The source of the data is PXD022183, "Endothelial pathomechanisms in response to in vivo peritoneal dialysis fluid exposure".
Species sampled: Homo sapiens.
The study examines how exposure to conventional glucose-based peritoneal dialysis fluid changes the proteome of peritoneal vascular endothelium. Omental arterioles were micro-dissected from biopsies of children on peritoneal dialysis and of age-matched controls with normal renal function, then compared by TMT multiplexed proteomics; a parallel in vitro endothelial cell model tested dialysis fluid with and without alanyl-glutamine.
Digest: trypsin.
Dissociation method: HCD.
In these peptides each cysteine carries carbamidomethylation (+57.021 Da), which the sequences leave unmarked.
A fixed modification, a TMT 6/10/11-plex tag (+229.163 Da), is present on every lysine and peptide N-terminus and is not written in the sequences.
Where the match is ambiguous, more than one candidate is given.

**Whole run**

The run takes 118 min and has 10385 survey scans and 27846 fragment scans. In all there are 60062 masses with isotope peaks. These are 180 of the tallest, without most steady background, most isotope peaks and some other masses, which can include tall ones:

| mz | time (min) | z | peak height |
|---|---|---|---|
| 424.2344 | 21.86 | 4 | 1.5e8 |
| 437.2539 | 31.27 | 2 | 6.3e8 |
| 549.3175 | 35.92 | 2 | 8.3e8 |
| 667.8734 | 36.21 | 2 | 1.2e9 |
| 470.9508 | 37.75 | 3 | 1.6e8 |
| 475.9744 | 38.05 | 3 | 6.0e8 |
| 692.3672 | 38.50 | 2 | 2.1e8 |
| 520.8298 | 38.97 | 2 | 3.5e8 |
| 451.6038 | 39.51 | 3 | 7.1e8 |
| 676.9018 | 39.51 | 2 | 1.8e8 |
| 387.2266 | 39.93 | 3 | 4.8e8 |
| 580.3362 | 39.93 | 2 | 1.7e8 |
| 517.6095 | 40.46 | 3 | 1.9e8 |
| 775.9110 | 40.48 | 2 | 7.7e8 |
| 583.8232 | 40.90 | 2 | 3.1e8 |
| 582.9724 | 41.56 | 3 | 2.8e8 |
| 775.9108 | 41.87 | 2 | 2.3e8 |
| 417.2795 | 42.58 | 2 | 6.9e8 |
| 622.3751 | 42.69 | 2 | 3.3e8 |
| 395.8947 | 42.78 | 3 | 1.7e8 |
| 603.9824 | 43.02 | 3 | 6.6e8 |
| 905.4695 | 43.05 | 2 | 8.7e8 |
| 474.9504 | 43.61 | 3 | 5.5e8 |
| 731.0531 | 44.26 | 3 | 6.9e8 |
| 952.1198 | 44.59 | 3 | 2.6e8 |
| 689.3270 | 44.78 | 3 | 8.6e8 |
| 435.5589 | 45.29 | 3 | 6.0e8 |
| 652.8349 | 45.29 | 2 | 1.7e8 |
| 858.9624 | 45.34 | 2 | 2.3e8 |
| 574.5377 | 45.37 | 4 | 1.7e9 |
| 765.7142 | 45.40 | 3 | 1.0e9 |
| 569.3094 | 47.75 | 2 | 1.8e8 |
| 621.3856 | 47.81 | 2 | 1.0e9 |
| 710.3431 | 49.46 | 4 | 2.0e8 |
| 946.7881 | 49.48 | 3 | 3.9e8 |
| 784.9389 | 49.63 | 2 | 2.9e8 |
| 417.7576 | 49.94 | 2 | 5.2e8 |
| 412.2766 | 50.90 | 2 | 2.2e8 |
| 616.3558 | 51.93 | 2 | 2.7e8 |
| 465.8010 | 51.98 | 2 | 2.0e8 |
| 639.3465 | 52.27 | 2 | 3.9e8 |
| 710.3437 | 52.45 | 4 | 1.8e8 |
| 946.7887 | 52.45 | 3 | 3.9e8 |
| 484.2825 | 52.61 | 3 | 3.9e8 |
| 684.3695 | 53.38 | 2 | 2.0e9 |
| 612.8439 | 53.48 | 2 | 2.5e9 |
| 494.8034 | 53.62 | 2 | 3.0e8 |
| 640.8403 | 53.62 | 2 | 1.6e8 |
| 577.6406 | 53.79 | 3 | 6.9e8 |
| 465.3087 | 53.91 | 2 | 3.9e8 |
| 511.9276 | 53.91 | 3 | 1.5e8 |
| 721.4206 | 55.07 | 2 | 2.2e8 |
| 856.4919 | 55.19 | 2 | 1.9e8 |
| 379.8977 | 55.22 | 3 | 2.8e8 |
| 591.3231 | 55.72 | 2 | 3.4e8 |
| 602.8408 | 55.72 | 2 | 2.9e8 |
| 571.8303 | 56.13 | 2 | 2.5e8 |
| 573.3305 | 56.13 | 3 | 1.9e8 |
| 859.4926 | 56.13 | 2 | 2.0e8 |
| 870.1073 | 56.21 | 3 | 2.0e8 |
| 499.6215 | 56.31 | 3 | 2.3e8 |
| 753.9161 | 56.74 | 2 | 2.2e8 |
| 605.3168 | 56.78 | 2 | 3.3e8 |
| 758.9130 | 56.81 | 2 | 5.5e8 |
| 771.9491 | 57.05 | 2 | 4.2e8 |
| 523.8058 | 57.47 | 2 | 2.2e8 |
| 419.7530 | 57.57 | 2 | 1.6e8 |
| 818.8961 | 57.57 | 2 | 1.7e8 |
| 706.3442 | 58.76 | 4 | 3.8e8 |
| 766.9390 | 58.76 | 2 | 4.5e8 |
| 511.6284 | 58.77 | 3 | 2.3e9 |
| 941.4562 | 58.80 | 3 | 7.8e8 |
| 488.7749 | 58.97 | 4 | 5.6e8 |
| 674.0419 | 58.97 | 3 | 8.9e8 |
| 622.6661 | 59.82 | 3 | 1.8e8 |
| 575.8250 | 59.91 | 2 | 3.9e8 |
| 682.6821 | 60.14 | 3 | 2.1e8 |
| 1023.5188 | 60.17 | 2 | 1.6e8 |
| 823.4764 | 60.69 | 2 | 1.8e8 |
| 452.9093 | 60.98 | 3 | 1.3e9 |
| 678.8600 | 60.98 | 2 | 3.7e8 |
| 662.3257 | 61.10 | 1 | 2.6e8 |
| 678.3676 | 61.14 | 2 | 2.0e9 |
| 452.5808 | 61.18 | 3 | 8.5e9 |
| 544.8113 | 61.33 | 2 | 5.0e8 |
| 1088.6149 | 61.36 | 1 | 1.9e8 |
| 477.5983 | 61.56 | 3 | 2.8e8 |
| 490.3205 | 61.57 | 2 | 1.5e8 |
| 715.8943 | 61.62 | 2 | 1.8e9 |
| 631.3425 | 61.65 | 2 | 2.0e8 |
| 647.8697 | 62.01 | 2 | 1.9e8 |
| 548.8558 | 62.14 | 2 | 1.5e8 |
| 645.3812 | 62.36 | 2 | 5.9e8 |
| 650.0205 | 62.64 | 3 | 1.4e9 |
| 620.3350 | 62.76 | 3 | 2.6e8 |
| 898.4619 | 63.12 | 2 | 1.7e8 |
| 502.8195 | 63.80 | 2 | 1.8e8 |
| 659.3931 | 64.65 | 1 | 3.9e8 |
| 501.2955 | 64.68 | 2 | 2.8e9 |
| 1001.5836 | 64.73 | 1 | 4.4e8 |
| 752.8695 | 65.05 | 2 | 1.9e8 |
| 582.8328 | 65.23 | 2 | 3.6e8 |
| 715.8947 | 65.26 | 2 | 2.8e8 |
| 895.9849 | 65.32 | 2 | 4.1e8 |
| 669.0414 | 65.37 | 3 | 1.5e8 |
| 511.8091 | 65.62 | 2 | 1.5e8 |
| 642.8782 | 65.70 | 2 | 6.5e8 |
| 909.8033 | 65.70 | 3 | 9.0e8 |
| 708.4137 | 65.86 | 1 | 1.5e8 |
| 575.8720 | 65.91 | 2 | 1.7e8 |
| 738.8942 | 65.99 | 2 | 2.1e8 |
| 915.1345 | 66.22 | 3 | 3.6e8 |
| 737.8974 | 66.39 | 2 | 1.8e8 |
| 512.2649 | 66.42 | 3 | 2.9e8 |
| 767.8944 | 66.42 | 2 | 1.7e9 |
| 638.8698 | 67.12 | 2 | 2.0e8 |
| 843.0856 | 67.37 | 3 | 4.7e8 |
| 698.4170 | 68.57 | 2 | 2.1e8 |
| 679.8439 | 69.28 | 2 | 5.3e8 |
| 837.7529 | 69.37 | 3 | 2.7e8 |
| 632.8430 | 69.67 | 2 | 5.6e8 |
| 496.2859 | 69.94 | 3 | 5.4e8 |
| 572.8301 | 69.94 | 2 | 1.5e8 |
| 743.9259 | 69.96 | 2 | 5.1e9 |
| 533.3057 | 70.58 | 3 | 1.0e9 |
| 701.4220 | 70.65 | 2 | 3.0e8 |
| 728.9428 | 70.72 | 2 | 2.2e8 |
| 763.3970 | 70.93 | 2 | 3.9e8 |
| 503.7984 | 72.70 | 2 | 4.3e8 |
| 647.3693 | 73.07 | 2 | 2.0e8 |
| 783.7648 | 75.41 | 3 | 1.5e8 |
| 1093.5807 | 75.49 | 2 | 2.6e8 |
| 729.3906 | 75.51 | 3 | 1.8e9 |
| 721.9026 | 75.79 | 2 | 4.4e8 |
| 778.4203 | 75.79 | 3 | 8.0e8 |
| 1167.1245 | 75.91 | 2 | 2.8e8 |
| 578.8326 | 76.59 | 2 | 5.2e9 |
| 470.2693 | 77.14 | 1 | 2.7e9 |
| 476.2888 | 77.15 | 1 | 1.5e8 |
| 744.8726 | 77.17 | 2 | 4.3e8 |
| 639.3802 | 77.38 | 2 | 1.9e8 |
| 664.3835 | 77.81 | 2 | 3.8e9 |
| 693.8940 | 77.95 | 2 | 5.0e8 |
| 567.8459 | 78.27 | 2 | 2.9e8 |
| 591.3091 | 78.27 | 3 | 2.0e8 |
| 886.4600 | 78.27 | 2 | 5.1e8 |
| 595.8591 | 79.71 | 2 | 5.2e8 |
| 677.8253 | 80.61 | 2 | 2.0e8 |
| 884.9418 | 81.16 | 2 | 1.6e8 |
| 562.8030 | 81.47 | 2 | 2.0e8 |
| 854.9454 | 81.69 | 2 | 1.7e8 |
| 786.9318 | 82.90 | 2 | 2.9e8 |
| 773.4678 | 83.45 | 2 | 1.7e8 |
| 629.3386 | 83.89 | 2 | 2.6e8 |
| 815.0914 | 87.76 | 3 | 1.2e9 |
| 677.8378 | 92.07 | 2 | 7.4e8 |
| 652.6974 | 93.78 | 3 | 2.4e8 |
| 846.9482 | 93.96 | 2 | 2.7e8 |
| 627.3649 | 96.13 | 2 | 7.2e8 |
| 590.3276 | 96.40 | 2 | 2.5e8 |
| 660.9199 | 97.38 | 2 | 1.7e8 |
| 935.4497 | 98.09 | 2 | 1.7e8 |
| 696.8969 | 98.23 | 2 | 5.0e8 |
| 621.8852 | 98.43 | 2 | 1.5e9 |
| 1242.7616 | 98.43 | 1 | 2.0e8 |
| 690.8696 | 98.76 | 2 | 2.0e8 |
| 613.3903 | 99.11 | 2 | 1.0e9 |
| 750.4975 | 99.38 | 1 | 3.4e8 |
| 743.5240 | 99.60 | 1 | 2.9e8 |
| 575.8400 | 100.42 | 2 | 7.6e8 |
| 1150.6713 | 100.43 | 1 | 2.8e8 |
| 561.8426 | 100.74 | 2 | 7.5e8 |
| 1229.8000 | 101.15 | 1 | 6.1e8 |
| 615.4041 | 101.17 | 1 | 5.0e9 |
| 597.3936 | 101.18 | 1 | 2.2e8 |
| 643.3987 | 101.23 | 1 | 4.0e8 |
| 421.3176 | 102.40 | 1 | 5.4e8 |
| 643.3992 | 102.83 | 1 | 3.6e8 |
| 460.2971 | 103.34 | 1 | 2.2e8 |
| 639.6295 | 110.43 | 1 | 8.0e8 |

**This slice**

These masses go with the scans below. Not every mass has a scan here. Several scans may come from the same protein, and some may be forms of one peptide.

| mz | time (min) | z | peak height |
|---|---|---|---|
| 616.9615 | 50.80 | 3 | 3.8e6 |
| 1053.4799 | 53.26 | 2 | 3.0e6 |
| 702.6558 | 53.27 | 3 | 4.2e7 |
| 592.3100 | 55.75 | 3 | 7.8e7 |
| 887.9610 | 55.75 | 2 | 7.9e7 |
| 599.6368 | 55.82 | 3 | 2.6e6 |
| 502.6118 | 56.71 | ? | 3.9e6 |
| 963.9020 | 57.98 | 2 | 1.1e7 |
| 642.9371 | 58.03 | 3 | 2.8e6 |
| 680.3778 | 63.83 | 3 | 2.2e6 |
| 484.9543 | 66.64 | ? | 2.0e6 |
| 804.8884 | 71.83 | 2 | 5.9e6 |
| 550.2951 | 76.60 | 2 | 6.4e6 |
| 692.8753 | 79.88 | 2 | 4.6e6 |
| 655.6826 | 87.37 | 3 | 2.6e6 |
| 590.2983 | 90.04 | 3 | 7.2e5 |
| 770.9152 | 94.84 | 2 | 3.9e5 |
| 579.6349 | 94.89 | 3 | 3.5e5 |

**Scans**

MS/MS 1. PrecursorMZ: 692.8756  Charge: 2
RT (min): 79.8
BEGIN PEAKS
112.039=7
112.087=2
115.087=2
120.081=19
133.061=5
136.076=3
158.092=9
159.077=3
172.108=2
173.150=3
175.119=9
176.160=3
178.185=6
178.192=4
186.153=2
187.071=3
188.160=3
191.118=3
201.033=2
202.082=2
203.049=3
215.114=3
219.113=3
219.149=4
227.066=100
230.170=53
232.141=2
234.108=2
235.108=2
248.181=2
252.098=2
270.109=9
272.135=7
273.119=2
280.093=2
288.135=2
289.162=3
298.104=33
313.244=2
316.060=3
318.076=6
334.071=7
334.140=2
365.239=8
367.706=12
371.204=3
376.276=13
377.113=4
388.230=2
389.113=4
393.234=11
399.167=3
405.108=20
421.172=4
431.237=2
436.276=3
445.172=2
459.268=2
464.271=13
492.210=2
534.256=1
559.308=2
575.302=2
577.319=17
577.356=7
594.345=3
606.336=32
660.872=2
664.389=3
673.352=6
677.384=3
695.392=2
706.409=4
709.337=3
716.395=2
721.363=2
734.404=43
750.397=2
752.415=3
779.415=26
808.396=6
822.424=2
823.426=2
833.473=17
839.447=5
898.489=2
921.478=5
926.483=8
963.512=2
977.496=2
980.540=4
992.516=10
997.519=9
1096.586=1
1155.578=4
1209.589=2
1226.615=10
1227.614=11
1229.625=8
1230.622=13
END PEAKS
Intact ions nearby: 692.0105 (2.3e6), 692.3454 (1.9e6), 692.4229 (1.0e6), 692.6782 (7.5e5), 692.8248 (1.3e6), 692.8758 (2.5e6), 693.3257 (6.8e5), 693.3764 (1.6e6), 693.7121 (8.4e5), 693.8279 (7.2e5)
Candidates, best first:
- YAISDFAVGGR: 99%
Protein: Laminin subunit gamma-1 (LAMC1, P11047)
What each peak is:
mz,ion
230.170,tag ion
606.336,y6
779.415,b5
120.081,imm. F
464.271,b2
393.234,b1
992.516,y10
997.519,b7
158.092,y1-NH3
175.119,y1
926.483,b6
365.239,a1
272.135,y3-NH3
577.356,b3
808.396,y8
921.478,y9
421.172,internal SDFA
289.162,y3
371.204,y4-NH3
215.114,y2-NH3
436.276,a2
664.389,b4
136.076,imm. Y
334.140,internal DFA
388.230,y4
898.489,a6
459.268,y5
721.363,y7
112.087,imm. R-NH3
232.141,y2
1096.586,b8

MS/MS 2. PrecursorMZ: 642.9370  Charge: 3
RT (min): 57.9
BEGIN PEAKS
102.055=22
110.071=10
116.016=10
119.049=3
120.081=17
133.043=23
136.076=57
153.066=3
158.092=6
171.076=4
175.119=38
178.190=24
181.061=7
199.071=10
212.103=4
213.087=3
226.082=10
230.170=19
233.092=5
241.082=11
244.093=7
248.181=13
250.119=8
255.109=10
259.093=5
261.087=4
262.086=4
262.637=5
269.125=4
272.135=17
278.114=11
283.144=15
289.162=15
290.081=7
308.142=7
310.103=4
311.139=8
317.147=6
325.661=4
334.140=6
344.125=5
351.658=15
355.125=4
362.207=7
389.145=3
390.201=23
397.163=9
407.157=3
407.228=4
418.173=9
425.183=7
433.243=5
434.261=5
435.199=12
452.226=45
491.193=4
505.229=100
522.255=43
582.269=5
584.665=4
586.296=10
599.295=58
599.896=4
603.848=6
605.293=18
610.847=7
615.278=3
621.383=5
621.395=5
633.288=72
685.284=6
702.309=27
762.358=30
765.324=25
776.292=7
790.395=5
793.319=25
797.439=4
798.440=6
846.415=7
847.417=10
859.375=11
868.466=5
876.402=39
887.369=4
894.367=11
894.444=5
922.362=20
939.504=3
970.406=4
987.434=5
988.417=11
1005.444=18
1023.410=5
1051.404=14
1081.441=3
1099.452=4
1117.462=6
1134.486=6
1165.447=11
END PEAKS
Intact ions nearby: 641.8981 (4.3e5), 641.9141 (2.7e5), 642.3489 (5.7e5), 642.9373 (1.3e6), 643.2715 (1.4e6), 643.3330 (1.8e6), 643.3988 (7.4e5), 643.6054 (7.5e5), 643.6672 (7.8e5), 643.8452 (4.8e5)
Candidates, best first:
- CDQCEENYFYNR: 99%
Protein: Laminin subunit gamma-1 (LAMC1, P11047)
What each peak is:
mz,ion
505.229,b2
633.288,b3
599.295,y4
136.076,imm. Y
452.226,y3
876.402,y6
175.119,y1
762.358,y5
793.319,b4
765.324,a4
390.201,b1
133.043,imm. C(cam)
102.055,imm. E
922.362,b5
230.170,tag ion
1005.444,y7
605.293,a3
120.081,imm. F
272.135,y2-NH3
289.162,y2
283.144,internal YF-CO
1051.404,b6
435.199,y3-NH3
278.114,internal NY
1165.447,b7
241.082,internal EE-H2O
894.367,a5
988.417,y7-NH3
859.375,y6-NH3
311.139,internal YF
250.119,internal NY-CO
290.081,internal CE
244.093,internal DQ
362.207,a1
776.292,b4-NH3
425.183,internal NYF
158.092,y1-NH3
1134.486,y8
1117.462,y8-NH3
987.434,y7-H2O
259.093,internal EE
582.269,y4-NH3
1023.410,a6
262.086,internal CE-CO
407.157,internal ENY
389.145,internal ENY-H2O
615.278,b3-H2O

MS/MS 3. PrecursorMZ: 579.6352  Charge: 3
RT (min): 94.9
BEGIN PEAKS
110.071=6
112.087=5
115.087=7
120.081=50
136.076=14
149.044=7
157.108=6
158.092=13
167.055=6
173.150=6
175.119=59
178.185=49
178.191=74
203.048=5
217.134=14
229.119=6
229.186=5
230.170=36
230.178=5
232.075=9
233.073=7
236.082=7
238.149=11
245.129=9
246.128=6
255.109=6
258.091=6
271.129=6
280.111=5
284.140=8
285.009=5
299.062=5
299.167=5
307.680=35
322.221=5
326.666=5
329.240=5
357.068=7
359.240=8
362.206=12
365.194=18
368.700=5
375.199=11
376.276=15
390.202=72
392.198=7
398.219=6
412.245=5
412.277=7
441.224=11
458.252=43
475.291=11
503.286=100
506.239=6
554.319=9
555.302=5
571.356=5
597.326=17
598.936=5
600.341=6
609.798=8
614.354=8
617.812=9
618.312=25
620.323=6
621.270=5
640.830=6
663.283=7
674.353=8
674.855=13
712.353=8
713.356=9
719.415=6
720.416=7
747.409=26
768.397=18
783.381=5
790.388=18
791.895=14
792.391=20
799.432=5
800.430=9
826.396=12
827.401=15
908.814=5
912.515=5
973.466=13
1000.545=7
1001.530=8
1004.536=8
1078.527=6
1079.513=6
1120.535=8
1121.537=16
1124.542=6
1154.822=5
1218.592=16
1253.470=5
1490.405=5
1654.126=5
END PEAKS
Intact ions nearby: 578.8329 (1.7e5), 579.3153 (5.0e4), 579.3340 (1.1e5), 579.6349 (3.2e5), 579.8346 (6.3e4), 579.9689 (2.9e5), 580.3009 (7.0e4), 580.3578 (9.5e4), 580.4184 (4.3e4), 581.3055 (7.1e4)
Candidates, best first:
- CLPFFNDRPWR: 99%
Protein: Laminin subunit gamma-1 (LAMC1, P11047)
What each peak is:
mz,ion
503.286,b2
390.202,b1
175.119,y1
120.081,imm. F
458.252,y3
230.170,tag ion
307.680,y4(2+)
747.409,b4
365.194,y5(2+)
597.326,y4-NH3
217.134,internal PF-CO
973.466,y7-NH3
158.092,y1-NH3
826.396,y6-NH3
362.206,a1
475.291,a2
441.224,y3-NH3
617.812,y9(2+)
245.129,internal PF
712.353,y5-NH3
614.354,y4
674.353,y10(2+)
1120.535,y8-NH3
284.140,internal PW
392.198,internal PFF
506.239,internal PFFN
600.341,b3
719.415,a4
157.108,y1-H2O
621.270,internal PFFND
112.087,imm. R-NH3
299.167,y4-NH3(2+)

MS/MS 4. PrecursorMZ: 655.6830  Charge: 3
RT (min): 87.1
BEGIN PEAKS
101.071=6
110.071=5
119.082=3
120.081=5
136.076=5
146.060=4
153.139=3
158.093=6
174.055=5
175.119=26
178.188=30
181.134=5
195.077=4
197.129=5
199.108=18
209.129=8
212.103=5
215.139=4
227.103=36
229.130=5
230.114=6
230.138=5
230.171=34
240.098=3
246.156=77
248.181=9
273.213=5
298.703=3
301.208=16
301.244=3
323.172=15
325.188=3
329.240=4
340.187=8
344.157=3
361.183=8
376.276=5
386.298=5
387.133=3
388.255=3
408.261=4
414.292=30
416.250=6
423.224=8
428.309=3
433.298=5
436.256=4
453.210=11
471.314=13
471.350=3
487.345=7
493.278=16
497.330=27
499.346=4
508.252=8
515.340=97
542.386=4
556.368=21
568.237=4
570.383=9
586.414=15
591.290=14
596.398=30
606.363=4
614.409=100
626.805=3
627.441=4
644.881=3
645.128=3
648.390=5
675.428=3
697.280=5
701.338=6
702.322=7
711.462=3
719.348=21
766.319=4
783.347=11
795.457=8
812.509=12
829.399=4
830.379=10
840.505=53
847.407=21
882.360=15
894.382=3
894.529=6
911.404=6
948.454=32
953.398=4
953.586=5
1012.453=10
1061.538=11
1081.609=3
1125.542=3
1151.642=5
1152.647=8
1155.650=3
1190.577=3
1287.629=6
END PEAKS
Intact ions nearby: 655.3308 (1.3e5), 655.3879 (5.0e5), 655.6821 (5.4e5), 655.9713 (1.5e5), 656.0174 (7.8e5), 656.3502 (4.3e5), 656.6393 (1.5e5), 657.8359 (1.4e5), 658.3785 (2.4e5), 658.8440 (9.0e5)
Candidates, best first:
- ALTVPELTQQM[Oxidation]FDAR: 99%
Protein: Tubulin beta-6 chain (TUBB6, Q9BUF5)
What each peak is:
mz,ion
614.409,b4
515.340,b3
246.156,y2
840.505,b6
227.103,internal PE
230.171,tag ion
948.454,y8-CH4SO
596.398,b4-H2O
414.292,b2
497.330,b3-H2O
175.119,y1
719.348,y6-CH4SO
847.407,y7-CH4SO
199.108,internal PE-CO
301.208,b1
586.414,a4
591.290,y5-CH4SO
812.509,a6
783.347,y6
1061.538,y9-CH4SO
1012.453,y8
340.187,internal PEL
508.252,y4
361.183,y3
487.345,a3
230.114,internal TQ
158.093,y1-NH3
911.404,y7
1287.629,y11-CH4SO
101.071,imm. Q
120.081,imm. F
229.130,y2-NH3
197.129,internal VP
386.298,a2
953.586,b7
273.213,a1
212.103,internal TQ-H2O
766.319,y6-NH3
215.139,internal LT
711.462,b5
1190.577,y10-CH4SO
1125.542,y9
894.382,y7-NH3
344.157,y3-NH3

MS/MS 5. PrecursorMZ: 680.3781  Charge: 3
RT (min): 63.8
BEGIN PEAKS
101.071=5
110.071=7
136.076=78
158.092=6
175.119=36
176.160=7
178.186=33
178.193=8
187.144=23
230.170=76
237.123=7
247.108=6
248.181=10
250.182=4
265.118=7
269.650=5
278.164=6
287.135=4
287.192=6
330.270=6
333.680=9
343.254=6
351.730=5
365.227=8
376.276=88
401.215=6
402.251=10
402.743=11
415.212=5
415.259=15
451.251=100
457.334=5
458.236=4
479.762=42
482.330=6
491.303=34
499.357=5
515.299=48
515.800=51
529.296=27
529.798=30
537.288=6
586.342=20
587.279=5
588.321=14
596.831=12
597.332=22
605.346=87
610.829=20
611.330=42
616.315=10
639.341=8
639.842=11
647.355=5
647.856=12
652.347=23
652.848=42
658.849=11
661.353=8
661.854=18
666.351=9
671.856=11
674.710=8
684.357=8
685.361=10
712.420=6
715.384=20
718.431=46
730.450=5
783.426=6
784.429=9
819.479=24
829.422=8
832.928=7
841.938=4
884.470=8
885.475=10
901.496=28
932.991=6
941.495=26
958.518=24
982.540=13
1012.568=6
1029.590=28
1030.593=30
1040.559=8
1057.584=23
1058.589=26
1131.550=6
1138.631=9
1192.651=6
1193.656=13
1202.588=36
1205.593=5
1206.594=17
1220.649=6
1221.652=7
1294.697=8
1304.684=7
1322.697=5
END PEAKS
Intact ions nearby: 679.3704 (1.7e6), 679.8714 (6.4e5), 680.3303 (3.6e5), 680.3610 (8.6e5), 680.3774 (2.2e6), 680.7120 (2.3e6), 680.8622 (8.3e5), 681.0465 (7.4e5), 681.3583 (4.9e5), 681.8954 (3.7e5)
Candidates, best first:
- LRTEGDGVYTLNDK: 99%
Protein: Haptoglobin (HP, P00738) (or a close relative)
What each peak is:
mz,ion
451.251,b6(2+)
376.276,y1
605.346,y3
136.076,imm. Y
230.170,tag ion
718.431,y4
479.762,b7(2+)
491.303,y2
1030.593,a8 13C
529.798,b8(2+) 13C
901.496,b6
1029.590,a8
529.296,b8(2+)
941.495,b7-NH3
1058.589,b8 13C
958.518,b7
819.479,y5
652.347,b10-H2O(2+)
1057.584,b8
610.829,b9(2+)
588.321,y3-NH3
982.540,y6
1138.631,y8
1040.559,b8-NH3
674.710,precursor-NH3(3+)
661.353,b10(2+)
365.227,b4(2+)
884.470,b6-NH3
265.118,internal YT
1221.652,b9 13C
237.123,internal YT-CO
1192.651,a9
343.254,b1
1220.649,b9
247.108,internal YT-H2O
482.330,b2-NH3
712.420,b4-NH3
499.357,b2
250.182,b2(2+)

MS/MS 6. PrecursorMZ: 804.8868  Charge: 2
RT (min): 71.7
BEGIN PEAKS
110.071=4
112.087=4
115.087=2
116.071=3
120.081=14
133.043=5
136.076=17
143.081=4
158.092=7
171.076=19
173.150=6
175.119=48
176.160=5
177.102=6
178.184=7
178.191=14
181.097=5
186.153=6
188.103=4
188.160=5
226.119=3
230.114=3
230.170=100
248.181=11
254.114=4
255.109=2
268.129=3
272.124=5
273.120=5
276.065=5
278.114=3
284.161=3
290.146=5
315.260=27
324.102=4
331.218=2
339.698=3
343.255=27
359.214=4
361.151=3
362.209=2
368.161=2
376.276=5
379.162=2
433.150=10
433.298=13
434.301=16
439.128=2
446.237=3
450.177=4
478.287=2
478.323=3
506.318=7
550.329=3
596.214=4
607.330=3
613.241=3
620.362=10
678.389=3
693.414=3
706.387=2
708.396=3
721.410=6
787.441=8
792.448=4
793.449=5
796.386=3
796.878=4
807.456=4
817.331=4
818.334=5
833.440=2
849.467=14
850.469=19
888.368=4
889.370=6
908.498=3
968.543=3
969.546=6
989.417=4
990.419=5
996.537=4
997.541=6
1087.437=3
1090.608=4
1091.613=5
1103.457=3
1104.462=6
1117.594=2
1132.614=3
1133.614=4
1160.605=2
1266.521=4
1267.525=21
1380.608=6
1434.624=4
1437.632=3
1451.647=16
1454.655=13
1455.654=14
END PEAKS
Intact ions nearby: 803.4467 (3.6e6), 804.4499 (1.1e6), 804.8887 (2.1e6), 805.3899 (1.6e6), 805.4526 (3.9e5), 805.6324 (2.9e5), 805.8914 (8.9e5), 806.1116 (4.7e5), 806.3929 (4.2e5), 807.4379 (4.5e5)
Candidates, best first:
- IYNTAGFYCDR: 99%
Protein: Laminin subunit gamma-1 (LAMC1, P11047)
What each peak is:
mz,ion
230.170,tag ion
175.119,y1
343.255,b1
315.260,a1
136.076,imm. Y
849.467,b6
120.081,imm. F
620.362,b3
433.150,y3-NH3
506.318,b2
158.092,y1-NH3
721.410,b4
133.043,imm. C(cam)
290.146,y2
273.120,y2-NH3
996.537,b7
817.331,y6
1266.521,y10
596.214,y4-NH3
888.368,y7
112.087,imm. R-NH3
450.177,y3
792.448,b5
989.417,y8
968.543,a7
1103.457,y9
361.151,internal YNT-H2O
693.414,a4
478.323,a2
230.114,internal TAG
613.241,y4
379.162,internal YNT
368.161,internal GFY
439.128,internal YCD

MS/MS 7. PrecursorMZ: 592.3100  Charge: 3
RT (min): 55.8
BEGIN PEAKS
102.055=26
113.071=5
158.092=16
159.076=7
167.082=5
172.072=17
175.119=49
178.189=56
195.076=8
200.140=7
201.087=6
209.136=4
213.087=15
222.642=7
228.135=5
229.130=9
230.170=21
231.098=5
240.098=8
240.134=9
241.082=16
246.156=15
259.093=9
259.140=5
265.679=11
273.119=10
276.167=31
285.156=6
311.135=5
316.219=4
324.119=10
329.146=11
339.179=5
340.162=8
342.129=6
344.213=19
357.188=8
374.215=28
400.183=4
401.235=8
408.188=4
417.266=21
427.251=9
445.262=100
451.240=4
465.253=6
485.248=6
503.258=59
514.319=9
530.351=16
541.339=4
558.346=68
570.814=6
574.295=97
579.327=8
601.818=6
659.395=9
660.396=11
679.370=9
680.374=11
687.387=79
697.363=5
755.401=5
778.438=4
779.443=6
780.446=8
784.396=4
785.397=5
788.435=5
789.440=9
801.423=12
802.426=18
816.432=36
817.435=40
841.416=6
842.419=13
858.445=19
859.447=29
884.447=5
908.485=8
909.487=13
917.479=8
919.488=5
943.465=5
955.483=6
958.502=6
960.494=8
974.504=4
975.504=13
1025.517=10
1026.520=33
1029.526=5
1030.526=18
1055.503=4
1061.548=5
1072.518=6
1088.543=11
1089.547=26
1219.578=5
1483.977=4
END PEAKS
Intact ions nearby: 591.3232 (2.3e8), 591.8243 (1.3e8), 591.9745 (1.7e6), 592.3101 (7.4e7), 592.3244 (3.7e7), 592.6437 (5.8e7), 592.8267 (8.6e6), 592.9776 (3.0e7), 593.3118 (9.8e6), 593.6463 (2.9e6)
Candidates, best first:
- NTIEETGNLAEQAR: 99%
Protein: Laminin subunit gamma-1 (LAMC1, P11047)
What each peak is:
mz,ion
445.262,b2
574.295,y5
687.387,b4
558.346,b3
503.258,y4
175.119,y1
816.432,b5
374.215,y3
102.055,imm. E
230.170,tag ion
417.266,a2
858.445,y8
344.213,b1
172.072,internal GN
241.082,internal EE-H2O
158.092,y1-NH3
530.351,a3
213.087,internal ET-H2O
246.156,y2
801.423,y7
1088.543,b8
329.146,internal AEQ
273.119,internal TGN
229.130,y2-NH3
259.093,internal EE
427.251,b2-H2O
659.395,a4
357.188,y3-NH3
917.479,b6
159.076,internal TG
200.140,internal NL-CO
485.248,y4-H2O
201.087,internal AE
841.416,y8-NH3
285.156,internal GNL
788.435,a5
311.135,internal AEQ-H2O
231.098,internal ET
228.135,internal NL
400.183,internal AEQA
316.219,a1
974.504,b7
784.396,y7-NH3

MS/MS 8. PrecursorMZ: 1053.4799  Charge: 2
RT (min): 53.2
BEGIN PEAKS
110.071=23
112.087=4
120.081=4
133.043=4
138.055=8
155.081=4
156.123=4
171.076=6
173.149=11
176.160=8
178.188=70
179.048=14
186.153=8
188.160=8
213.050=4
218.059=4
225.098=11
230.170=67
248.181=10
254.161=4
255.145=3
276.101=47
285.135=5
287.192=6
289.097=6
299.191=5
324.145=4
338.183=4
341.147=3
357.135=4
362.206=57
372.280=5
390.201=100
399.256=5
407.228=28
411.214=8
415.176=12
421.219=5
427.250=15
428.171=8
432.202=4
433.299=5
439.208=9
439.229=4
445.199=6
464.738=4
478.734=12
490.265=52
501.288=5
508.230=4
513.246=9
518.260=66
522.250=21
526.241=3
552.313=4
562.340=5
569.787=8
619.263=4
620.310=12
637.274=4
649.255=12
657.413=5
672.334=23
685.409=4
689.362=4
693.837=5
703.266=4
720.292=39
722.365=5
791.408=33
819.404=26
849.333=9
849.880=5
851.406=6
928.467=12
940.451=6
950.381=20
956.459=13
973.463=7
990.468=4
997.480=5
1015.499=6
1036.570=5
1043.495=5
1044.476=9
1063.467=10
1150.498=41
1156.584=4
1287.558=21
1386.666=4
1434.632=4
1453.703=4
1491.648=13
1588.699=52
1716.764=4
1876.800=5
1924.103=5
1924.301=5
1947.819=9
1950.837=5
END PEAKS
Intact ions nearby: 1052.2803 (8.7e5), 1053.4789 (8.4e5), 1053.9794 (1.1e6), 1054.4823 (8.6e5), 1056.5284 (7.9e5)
Candidates, best first:
- CQPGFHSLTEAGCRPC: 99%
Protein: Laminin subunit gamma-1 (LAMC1, P11047)
What each peak is:
mz,ion
390.201,b1
230.170,tag ion
518.260,b2
362.206,a1
490.265,a2
1588.699,y14
276.101,y2
1150.498,y10
720.292,y6
791.408,a5
819.404,b5
672.334,b4
110.071,imm. H
1287.558,y11
950.381,y8
179.048,y1
1491.648,y13
956.459,b6
928.467,a6
620.310,b9-H2O(2+)
415.176,y3-NH3
649.255,y5
225.098,internal HS
1063.467,y9
1044.476,precursor-H2O(2+)
439.208,internal PGFH
849.333,y7
569.787,b8-H2O(2+)
445.199,internal AGCR
289.097,internal AGC
1015.499,a7
693.837,b10(2+)
849.880,y15-H2O(2+)
1043.495,b7
285.135,internal FH
432.202,y3
1386.666,b10
703.266,y6-NH3
155.081,internal PG
1434.632,y12
112.087,imm. R-NH3
120.081,imm. F
218.059,internal GC
133.043,imm. C(cam)
1156.584,b8
338.183,internal HSL
1716.764,y15
254.161,internal RP
439.229,internal HSLT
526.241,internal PGFHS

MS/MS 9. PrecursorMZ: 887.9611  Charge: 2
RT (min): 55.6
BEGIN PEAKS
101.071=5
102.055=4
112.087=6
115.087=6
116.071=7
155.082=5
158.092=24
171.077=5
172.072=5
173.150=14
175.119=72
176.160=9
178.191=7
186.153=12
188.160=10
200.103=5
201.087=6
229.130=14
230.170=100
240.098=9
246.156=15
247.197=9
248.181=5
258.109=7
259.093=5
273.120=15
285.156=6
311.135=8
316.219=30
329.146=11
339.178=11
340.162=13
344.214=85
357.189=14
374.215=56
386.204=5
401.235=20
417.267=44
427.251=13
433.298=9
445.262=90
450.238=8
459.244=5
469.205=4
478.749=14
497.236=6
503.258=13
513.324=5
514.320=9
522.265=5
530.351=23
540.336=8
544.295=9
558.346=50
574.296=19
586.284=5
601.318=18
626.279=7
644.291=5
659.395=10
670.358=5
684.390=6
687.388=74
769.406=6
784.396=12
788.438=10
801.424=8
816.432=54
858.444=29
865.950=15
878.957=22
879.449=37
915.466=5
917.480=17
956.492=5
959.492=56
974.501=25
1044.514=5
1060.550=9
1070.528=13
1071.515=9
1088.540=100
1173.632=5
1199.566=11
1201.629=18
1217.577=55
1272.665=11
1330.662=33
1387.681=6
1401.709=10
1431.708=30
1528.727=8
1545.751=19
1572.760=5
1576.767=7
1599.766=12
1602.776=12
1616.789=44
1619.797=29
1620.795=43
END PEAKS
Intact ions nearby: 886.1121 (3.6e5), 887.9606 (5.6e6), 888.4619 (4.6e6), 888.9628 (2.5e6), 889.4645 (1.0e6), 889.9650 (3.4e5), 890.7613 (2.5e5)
The same neutral mass as scan 7, at another charge and at about the same time. The peaks in common include scan 7's b8, y1, y2, y3, y4, y5, y7 and y8.
Candidates, best first:
- NTIEETGNLAEQAR: 99%
Protein: Laminin subunit gamma-1 (LAMC1, P11047)
What each peak is:
mz,ion
1088.540,b8
230.170,tag ion
445.262,b2
344.214,b1
687.388,b4
175.119,y1
374.215,y3
959.492,y9
1217.577,y11
816.432,b5
558.346,b3
417.267,a2
879.449,precursor-NH3(2+)
1330.662,y12
316.219,a1
1431.708,y13
858.444,y8
974.501,b7
158.092,y1-NH3
530.351,a3
878.957,precursor-H2O(2+)
574.296,y5
1201.629,b9
917.480,b6
246.156,y2
273.120,internal TGN
229.130,y2-NH3
357.189,y3-NH3
1070.528,b8-H2O
503.258,y4
427.251,b2-H2O
784.396,y7-NH3
1199.566,y11-H2O
1272.665,b10
329.146,internal AEQ
659.395,a4
788.438,a5
1401.709,b11
1071.515,b8-NH3
240.098,internal EQ-H2O
1060.550,a8
540.336,b3-H2O
311.135,internal AEQ-H2O
801.424,y7
258.109,internal EQ
112.087,imm. R-NH3
201.087,internal AE
285.156,internal GNL
172.072,internal GN
670.358,b4-NH3
200.103,internal QA
386.204,internal TGNL
1173.632,a9
101.071,imm. Q
259.093,internal EE
956.492,b7-H2O
102.055,imm. E

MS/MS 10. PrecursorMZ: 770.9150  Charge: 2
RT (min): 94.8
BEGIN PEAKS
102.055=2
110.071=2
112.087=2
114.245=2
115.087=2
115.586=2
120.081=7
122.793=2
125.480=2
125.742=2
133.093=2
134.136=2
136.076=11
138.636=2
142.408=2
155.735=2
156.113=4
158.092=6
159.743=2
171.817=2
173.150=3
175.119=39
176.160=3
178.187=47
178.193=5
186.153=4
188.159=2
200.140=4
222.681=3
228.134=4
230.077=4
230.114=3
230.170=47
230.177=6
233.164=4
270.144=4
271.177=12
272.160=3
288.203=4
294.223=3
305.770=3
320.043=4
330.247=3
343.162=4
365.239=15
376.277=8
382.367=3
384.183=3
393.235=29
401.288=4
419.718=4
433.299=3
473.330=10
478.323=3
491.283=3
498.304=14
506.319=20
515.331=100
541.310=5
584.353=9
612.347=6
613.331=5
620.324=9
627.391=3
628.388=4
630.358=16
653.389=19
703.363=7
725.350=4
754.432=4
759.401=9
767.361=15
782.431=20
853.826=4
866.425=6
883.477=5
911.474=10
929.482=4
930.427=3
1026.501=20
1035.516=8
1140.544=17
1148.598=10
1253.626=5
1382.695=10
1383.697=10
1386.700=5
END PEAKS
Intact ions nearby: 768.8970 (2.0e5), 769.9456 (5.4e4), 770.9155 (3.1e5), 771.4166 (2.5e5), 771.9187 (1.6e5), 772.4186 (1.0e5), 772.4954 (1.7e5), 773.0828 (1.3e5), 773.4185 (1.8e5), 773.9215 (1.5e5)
Candidates, best first:
- YLFEEDNLLR: 99%
Protein: Matrilin-2 (MATN2, O00339)
What each peak is:
mz,ion
515.331,y4
230.170,tag ion
175.119,y1
393.235,b1
1026.501,b6
506.319,b2
782.431,b4
653.389,b3
1140.544,b7
630.358,y5
365.239,a1
498.304,y4-NH3
271.177,y2-NH3
136.076,imm. Y
911.474,b5
1148.598,y9
759.401,y6
1035.516,y8
120.081,imm. F
158.092,y1-NH3
612.347,y5-H2O
1253.626,b8
883.477,a5
613.331,y5-NH3
754.432,a4
200.140,internal NL-CO
288.203,y2
343.162,internal DNL
230.077,internal DN
228.134,internal NL
401.288,y3
478.323,a2
112.087,imm. R-NH3
102.055,imm. E

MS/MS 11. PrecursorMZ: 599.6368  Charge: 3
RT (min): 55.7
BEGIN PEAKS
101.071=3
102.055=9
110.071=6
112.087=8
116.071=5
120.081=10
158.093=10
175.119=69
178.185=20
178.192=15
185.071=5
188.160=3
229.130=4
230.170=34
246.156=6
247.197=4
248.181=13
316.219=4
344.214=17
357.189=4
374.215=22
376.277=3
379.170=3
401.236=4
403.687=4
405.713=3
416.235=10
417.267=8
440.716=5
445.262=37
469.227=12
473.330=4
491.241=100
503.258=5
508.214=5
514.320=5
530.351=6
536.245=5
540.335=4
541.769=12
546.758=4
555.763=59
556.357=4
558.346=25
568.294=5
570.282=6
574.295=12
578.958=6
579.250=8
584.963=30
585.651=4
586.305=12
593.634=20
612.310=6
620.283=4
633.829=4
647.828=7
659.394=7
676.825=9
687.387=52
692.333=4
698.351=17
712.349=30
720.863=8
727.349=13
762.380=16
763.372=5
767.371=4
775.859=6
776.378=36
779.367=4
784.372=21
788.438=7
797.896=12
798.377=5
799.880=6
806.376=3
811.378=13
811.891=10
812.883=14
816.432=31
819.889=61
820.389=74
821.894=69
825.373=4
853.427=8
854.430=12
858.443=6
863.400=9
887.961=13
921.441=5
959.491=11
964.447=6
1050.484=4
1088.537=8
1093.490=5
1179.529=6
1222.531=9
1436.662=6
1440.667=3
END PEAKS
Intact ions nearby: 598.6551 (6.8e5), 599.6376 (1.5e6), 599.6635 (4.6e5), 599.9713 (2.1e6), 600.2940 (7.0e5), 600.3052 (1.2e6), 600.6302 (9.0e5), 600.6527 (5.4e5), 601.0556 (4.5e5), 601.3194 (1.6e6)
Candidates, best first: unknown

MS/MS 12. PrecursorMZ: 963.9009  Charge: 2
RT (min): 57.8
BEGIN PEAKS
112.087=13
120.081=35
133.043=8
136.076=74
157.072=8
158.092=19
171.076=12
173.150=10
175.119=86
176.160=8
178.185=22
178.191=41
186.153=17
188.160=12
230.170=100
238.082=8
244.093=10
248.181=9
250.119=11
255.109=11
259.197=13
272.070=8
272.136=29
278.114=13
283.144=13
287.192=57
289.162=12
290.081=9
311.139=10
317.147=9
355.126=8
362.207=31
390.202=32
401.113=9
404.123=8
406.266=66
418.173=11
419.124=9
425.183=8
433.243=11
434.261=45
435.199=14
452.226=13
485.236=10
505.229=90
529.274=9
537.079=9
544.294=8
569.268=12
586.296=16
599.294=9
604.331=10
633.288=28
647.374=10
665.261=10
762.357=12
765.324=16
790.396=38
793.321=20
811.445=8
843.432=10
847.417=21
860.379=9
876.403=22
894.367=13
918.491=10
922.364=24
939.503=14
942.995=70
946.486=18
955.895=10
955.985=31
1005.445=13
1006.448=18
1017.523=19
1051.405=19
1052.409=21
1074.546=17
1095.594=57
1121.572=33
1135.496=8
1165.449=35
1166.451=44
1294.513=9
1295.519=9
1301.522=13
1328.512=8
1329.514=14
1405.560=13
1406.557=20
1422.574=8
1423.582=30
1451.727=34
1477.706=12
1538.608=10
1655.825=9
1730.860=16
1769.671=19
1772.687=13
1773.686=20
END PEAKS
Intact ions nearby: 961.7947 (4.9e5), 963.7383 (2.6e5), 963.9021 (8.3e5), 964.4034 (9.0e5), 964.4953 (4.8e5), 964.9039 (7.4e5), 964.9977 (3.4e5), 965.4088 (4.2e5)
The same neutral mass as scan 2, at another charge and at about the same time. The peaks in common include that scan's b7, y1, y2, y3, y4, y5, y6 and y7.
Candidates, best first:
- CDQCEENYFYNR: 99%
Protein: Laminin subunit gamma-1 (LAMC1, P11047)
What each peak is:
mz,ion
230.170,tag ion
505.229,b2
175.119,y1
136.076,imm. Y
1166.451,b7 13C
1165.449,b7
120.081,imm. F
390.202,b1
362.207,a1
272.136,y2-NH3
633.288,b3
922.364,b5
876.403,y6
1052.409,b6 13C
793.321,b4
1406.557,y10-NH3 13C
158.092,y1-NH3
1051.405,b6
765.324,a4
435.199,y3-NH3
1005.445,y7
894.367,a5
452.226,y3
112.087,imm. R-NH3
1405.560,y10-NH3
289.162,y2
762.357,y5
1295.519,y9 13C
401.113,internal CEE-H2O
1294.513,y9
419.124,internal CEE
599.294,y4
1328.512,b8
404.123,internal DQC
425.183,internal NYF
1422.574,y10
133.043,imm. C(cam)

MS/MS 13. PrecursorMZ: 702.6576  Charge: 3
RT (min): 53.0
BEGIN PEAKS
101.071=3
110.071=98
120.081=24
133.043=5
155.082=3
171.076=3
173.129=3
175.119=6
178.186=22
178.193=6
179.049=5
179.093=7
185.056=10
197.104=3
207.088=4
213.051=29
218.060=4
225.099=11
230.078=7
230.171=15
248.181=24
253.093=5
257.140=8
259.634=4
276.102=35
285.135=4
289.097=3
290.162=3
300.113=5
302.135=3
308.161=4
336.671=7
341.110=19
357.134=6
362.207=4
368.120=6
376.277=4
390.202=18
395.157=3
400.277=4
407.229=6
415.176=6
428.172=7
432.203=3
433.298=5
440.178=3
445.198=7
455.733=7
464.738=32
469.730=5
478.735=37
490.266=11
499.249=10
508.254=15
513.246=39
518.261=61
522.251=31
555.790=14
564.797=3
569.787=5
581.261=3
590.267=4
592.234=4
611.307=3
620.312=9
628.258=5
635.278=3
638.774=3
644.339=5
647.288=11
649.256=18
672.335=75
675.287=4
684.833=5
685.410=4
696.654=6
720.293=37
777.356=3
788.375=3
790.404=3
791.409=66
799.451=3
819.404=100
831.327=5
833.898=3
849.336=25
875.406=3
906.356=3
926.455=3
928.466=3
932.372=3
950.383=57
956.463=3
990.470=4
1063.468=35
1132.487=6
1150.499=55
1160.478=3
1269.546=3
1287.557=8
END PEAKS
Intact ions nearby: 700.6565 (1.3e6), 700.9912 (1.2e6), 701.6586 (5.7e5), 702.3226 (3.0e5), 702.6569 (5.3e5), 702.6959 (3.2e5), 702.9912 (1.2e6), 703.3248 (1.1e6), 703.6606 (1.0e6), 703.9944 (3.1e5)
Same neutral mass as scan 8, in a different charge state and at about the same time. The peaks in common include scan 8's y3, y5, y6, y7, y8, y9, y10 and y11.
Candidates, best first:
- CQPGFHSLTEAGCRPC: 99%
Protein: Laminin subunit gamma-1 (LAMC1, P11047)
What each peak is:
mz,ion
819.404,b5
110.071,imm. H
672.335,b4
791.409,a5
518.261,b2
950.383,y8
1150.499,y10
513.246,b7-H2O(2+)
720.293,y6
478.735,b6(2+)
276.102,y2
1063.468,y9
522.251,b7(2+)
849.336,y7
120.081,imm. F
390.202,b1
649.256,y5
230.171,tag ion
225.099,internal HS
490.266,a2
620.312,b9-H2O(2+)
1287.557,y11
257.140,internal FH-CO
445.198,internal AGCR
1132.487,y10-H2O
415.176,y3-NH3
696.654,precursor-H2O(3+)
179.049,y1
569.787,b8-H2O(2+)
644.339,a4
133.043,imm. C(cam)
469.730,b6-H2O(2+)
684.833,b10-H2O(2+)
831.327,y7-H2O
285.135,internal FH
592.234,y4
362.207,a1
207.088,internal HS-H2O
218.060,internal GC
155.082,internal PG
932.372,y8-H2O
289.097,internal AGC
635.278,y11-H2O(2+)
928.466,a6
197.104,internal HS-CO
432.203,y3
101.071,imm. Q
302.135,internal TEA
956.463,b6
1269.546,y11-H2O

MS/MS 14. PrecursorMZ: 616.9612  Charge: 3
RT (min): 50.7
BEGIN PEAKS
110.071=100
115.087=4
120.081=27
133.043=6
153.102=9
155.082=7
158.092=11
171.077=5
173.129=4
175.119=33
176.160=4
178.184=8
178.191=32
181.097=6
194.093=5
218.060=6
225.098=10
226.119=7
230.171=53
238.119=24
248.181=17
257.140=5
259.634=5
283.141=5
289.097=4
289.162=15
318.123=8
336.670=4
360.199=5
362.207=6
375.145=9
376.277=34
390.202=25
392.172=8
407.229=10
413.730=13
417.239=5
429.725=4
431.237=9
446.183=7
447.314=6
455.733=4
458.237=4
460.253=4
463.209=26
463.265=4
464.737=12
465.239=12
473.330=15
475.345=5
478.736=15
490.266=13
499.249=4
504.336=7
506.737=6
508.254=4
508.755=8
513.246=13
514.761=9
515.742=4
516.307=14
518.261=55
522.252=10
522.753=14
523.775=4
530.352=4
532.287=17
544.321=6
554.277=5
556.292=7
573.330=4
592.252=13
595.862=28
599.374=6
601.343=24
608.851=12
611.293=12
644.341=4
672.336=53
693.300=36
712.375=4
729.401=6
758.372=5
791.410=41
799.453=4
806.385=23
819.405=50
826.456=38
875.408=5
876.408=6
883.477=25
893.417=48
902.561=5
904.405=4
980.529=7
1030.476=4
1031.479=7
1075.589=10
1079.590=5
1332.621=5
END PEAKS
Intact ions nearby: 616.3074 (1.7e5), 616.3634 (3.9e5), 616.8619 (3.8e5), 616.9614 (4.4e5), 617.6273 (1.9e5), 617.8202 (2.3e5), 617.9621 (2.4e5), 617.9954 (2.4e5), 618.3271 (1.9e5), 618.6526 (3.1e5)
Against scan 8, this peptide measures about 257.08 Da lighter. Shared peaks include scan 8's b1, b2, b4 and b5. Moved by the same mass: that scan's y3 to 175.119 (y1 here), y5 to 392.172 (y3 here), y6 to 463.209 (y4 here), y7 to 592.252 (y5 here), y8 to 693.300 (y6 here).
Candidates, best first:
- CQPGFHSLTEAGCR: 99%
Protein: Laminin subunit gamma-1 (LAMC1, P11047)
What each peak is:
mz,ion
110.071,imm. H
518.261,b2
672.336,b4
230.171,tag ion
819.405,b5
893.417,y8
791.410,a5
693.300,y6
175.119,y1
120.081,imm. F
463.209,y4
390.202,b1
806.385,y7
478.736,b6(2+)
513.246,b7-H2O(2+)
490.266,a2
592.252,y5
611.293,precursor-NH3(3+)
158.092,y1-NH3
522.252,b7(2+)
225.098,internal HS
375.145,y3-NH3
392.172,y3
318.123,y2-NH3
226.119,internal QP
446.183,y4-NH3
155.082,internal PG
506.737,y9-H2O(2+)
362.207,a1
218.060,internal GC
133.043,imm. C(cam)
875.408,y8-H2O
283.141,internal QPG
515.742,y9(2+)
1030.476,y9
644.341,a4
289.097,internal AGC

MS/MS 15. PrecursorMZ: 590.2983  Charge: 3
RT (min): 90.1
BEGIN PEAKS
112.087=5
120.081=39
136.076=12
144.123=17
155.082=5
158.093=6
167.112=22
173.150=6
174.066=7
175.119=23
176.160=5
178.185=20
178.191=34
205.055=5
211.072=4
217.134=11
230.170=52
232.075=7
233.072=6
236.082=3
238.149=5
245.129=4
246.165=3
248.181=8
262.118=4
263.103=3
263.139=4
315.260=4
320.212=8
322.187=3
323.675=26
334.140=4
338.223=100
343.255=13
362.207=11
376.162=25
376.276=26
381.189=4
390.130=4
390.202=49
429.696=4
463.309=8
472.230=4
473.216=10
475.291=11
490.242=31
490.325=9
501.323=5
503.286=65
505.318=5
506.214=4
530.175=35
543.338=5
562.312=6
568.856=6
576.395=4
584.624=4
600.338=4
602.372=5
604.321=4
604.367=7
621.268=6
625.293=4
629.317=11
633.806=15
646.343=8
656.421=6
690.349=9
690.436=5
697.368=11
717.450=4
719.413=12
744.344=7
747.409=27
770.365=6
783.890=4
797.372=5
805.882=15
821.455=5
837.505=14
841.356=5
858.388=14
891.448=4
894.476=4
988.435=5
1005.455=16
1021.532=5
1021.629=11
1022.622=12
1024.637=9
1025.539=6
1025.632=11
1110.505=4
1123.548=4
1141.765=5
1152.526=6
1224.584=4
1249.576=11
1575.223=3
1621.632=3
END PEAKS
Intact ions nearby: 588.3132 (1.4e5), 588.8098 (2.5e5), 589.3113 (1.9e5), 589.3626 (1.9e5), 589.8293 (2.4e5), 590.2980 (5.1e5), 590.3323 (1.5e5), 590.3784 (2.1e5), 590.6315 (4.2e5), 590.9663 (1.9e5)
Compared with scan 3, the neutral mass is about 31.99 Da heavier. The peaks in common include scan 3's b1, b2, b3, b4 and y1. Moved by the same mass, divided by the ion's charge: that scan's y3 to 490.242, y4 to 646.343, y4(2+) to 323.675, y5(2+) to 381.189, y9(2+) to 633.806.
Candidates, best first:
- CLPFFNDRPW[Dioxidation]R: 90%
Protein: Laminin subunit gamma-1 (LAMC1, P11047)
What each peak is:
mz,ion
503.286,b2
230.170,tag ion
390.202,b1
120.081,imm. F
490.242,y3
747.409,b4
323.675,y4(2+)
376.162,y2-NH3
175.119,y1
1005.455,y7-NH3
633.806,y9(2+)
858.388,y6-NH3
719.413,a4
1249.576,y9-NH3
475.291,a2
629.317,y4-NH3
362.207,a1
473.216,y3-NH3
690.349,y10(2+)
646.343,y4
744.344,y5-NH3
158.093,y1-NH3
621.268,internal PFFND
1152.526,y8-NH3
112.087,imm. R-NH3
625.293,y9-NH3(2+)
1123.548,b7
894.476,b5
472.230,y3-H2O
600.338,b3
381.189,y5(2+)
584.624,precursor-NH3(3+)
429.696,y6-NH3(2+)

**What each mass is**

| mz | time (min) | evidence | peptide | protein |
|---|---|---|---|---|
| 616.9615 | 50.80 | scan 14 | CQPGFHSLTEAGCR | LAMC1 |
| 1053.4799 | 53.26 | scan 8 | CQPGFHSLTEAGCRPC | LAMC1 |
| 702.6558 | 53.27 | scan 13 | CQPGFHSLTEAGCRPC | LAMC1 |
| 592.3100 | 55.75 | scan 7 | NTIEETGNLAEQAR | LAMC1 |
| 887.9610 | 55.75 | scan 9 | NTIEETGNLAEQAR | LAMC1 |
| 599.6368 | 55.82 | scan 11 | unlabelled | - |
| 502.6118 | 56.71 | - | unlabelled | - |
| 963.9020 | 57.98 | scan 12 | CDQCEENYFYNR | LAMC1 |
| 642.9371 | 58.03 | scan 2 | CDQCEENYFYNR | LAMC1 |
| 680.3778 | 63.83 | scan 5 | LRTEGDGVYTLNDK | HP (or a close relative) |
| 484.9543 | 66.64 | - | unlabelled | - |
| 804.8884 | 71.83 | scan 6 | IYNTAGFYCDR | LAMC1 |
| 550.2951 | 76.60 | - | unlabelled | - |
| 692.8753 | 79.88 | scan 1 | YAISDFAVGGR | LAMC1 |
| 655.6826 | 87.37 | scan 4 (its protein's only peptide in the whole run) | ALTVPELTQQM[Oxidation]FDAR | TUBB6 (rests on one peptide) |
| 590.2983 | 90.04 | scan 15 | CLPFFNDRPW[Dioxidation]R | LAMC1 |
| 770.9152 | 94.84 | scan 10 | YLFEEDNLLR | MATN2 |
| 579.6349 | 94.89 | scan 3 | CLPFFNDRPWR | LAMC1 |

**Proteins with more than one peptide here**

- Scans 1, 2, 3, 6, 7, 8, 9, 12, 13, 14 and 15: 7 peptides of Laminin subunit gamma-1 (LAMC1, P11047). These scans cover residues 275-285, 319-329, 430-445, 853-863, 1012-1023 and 1122-1135 of its 1609 residues.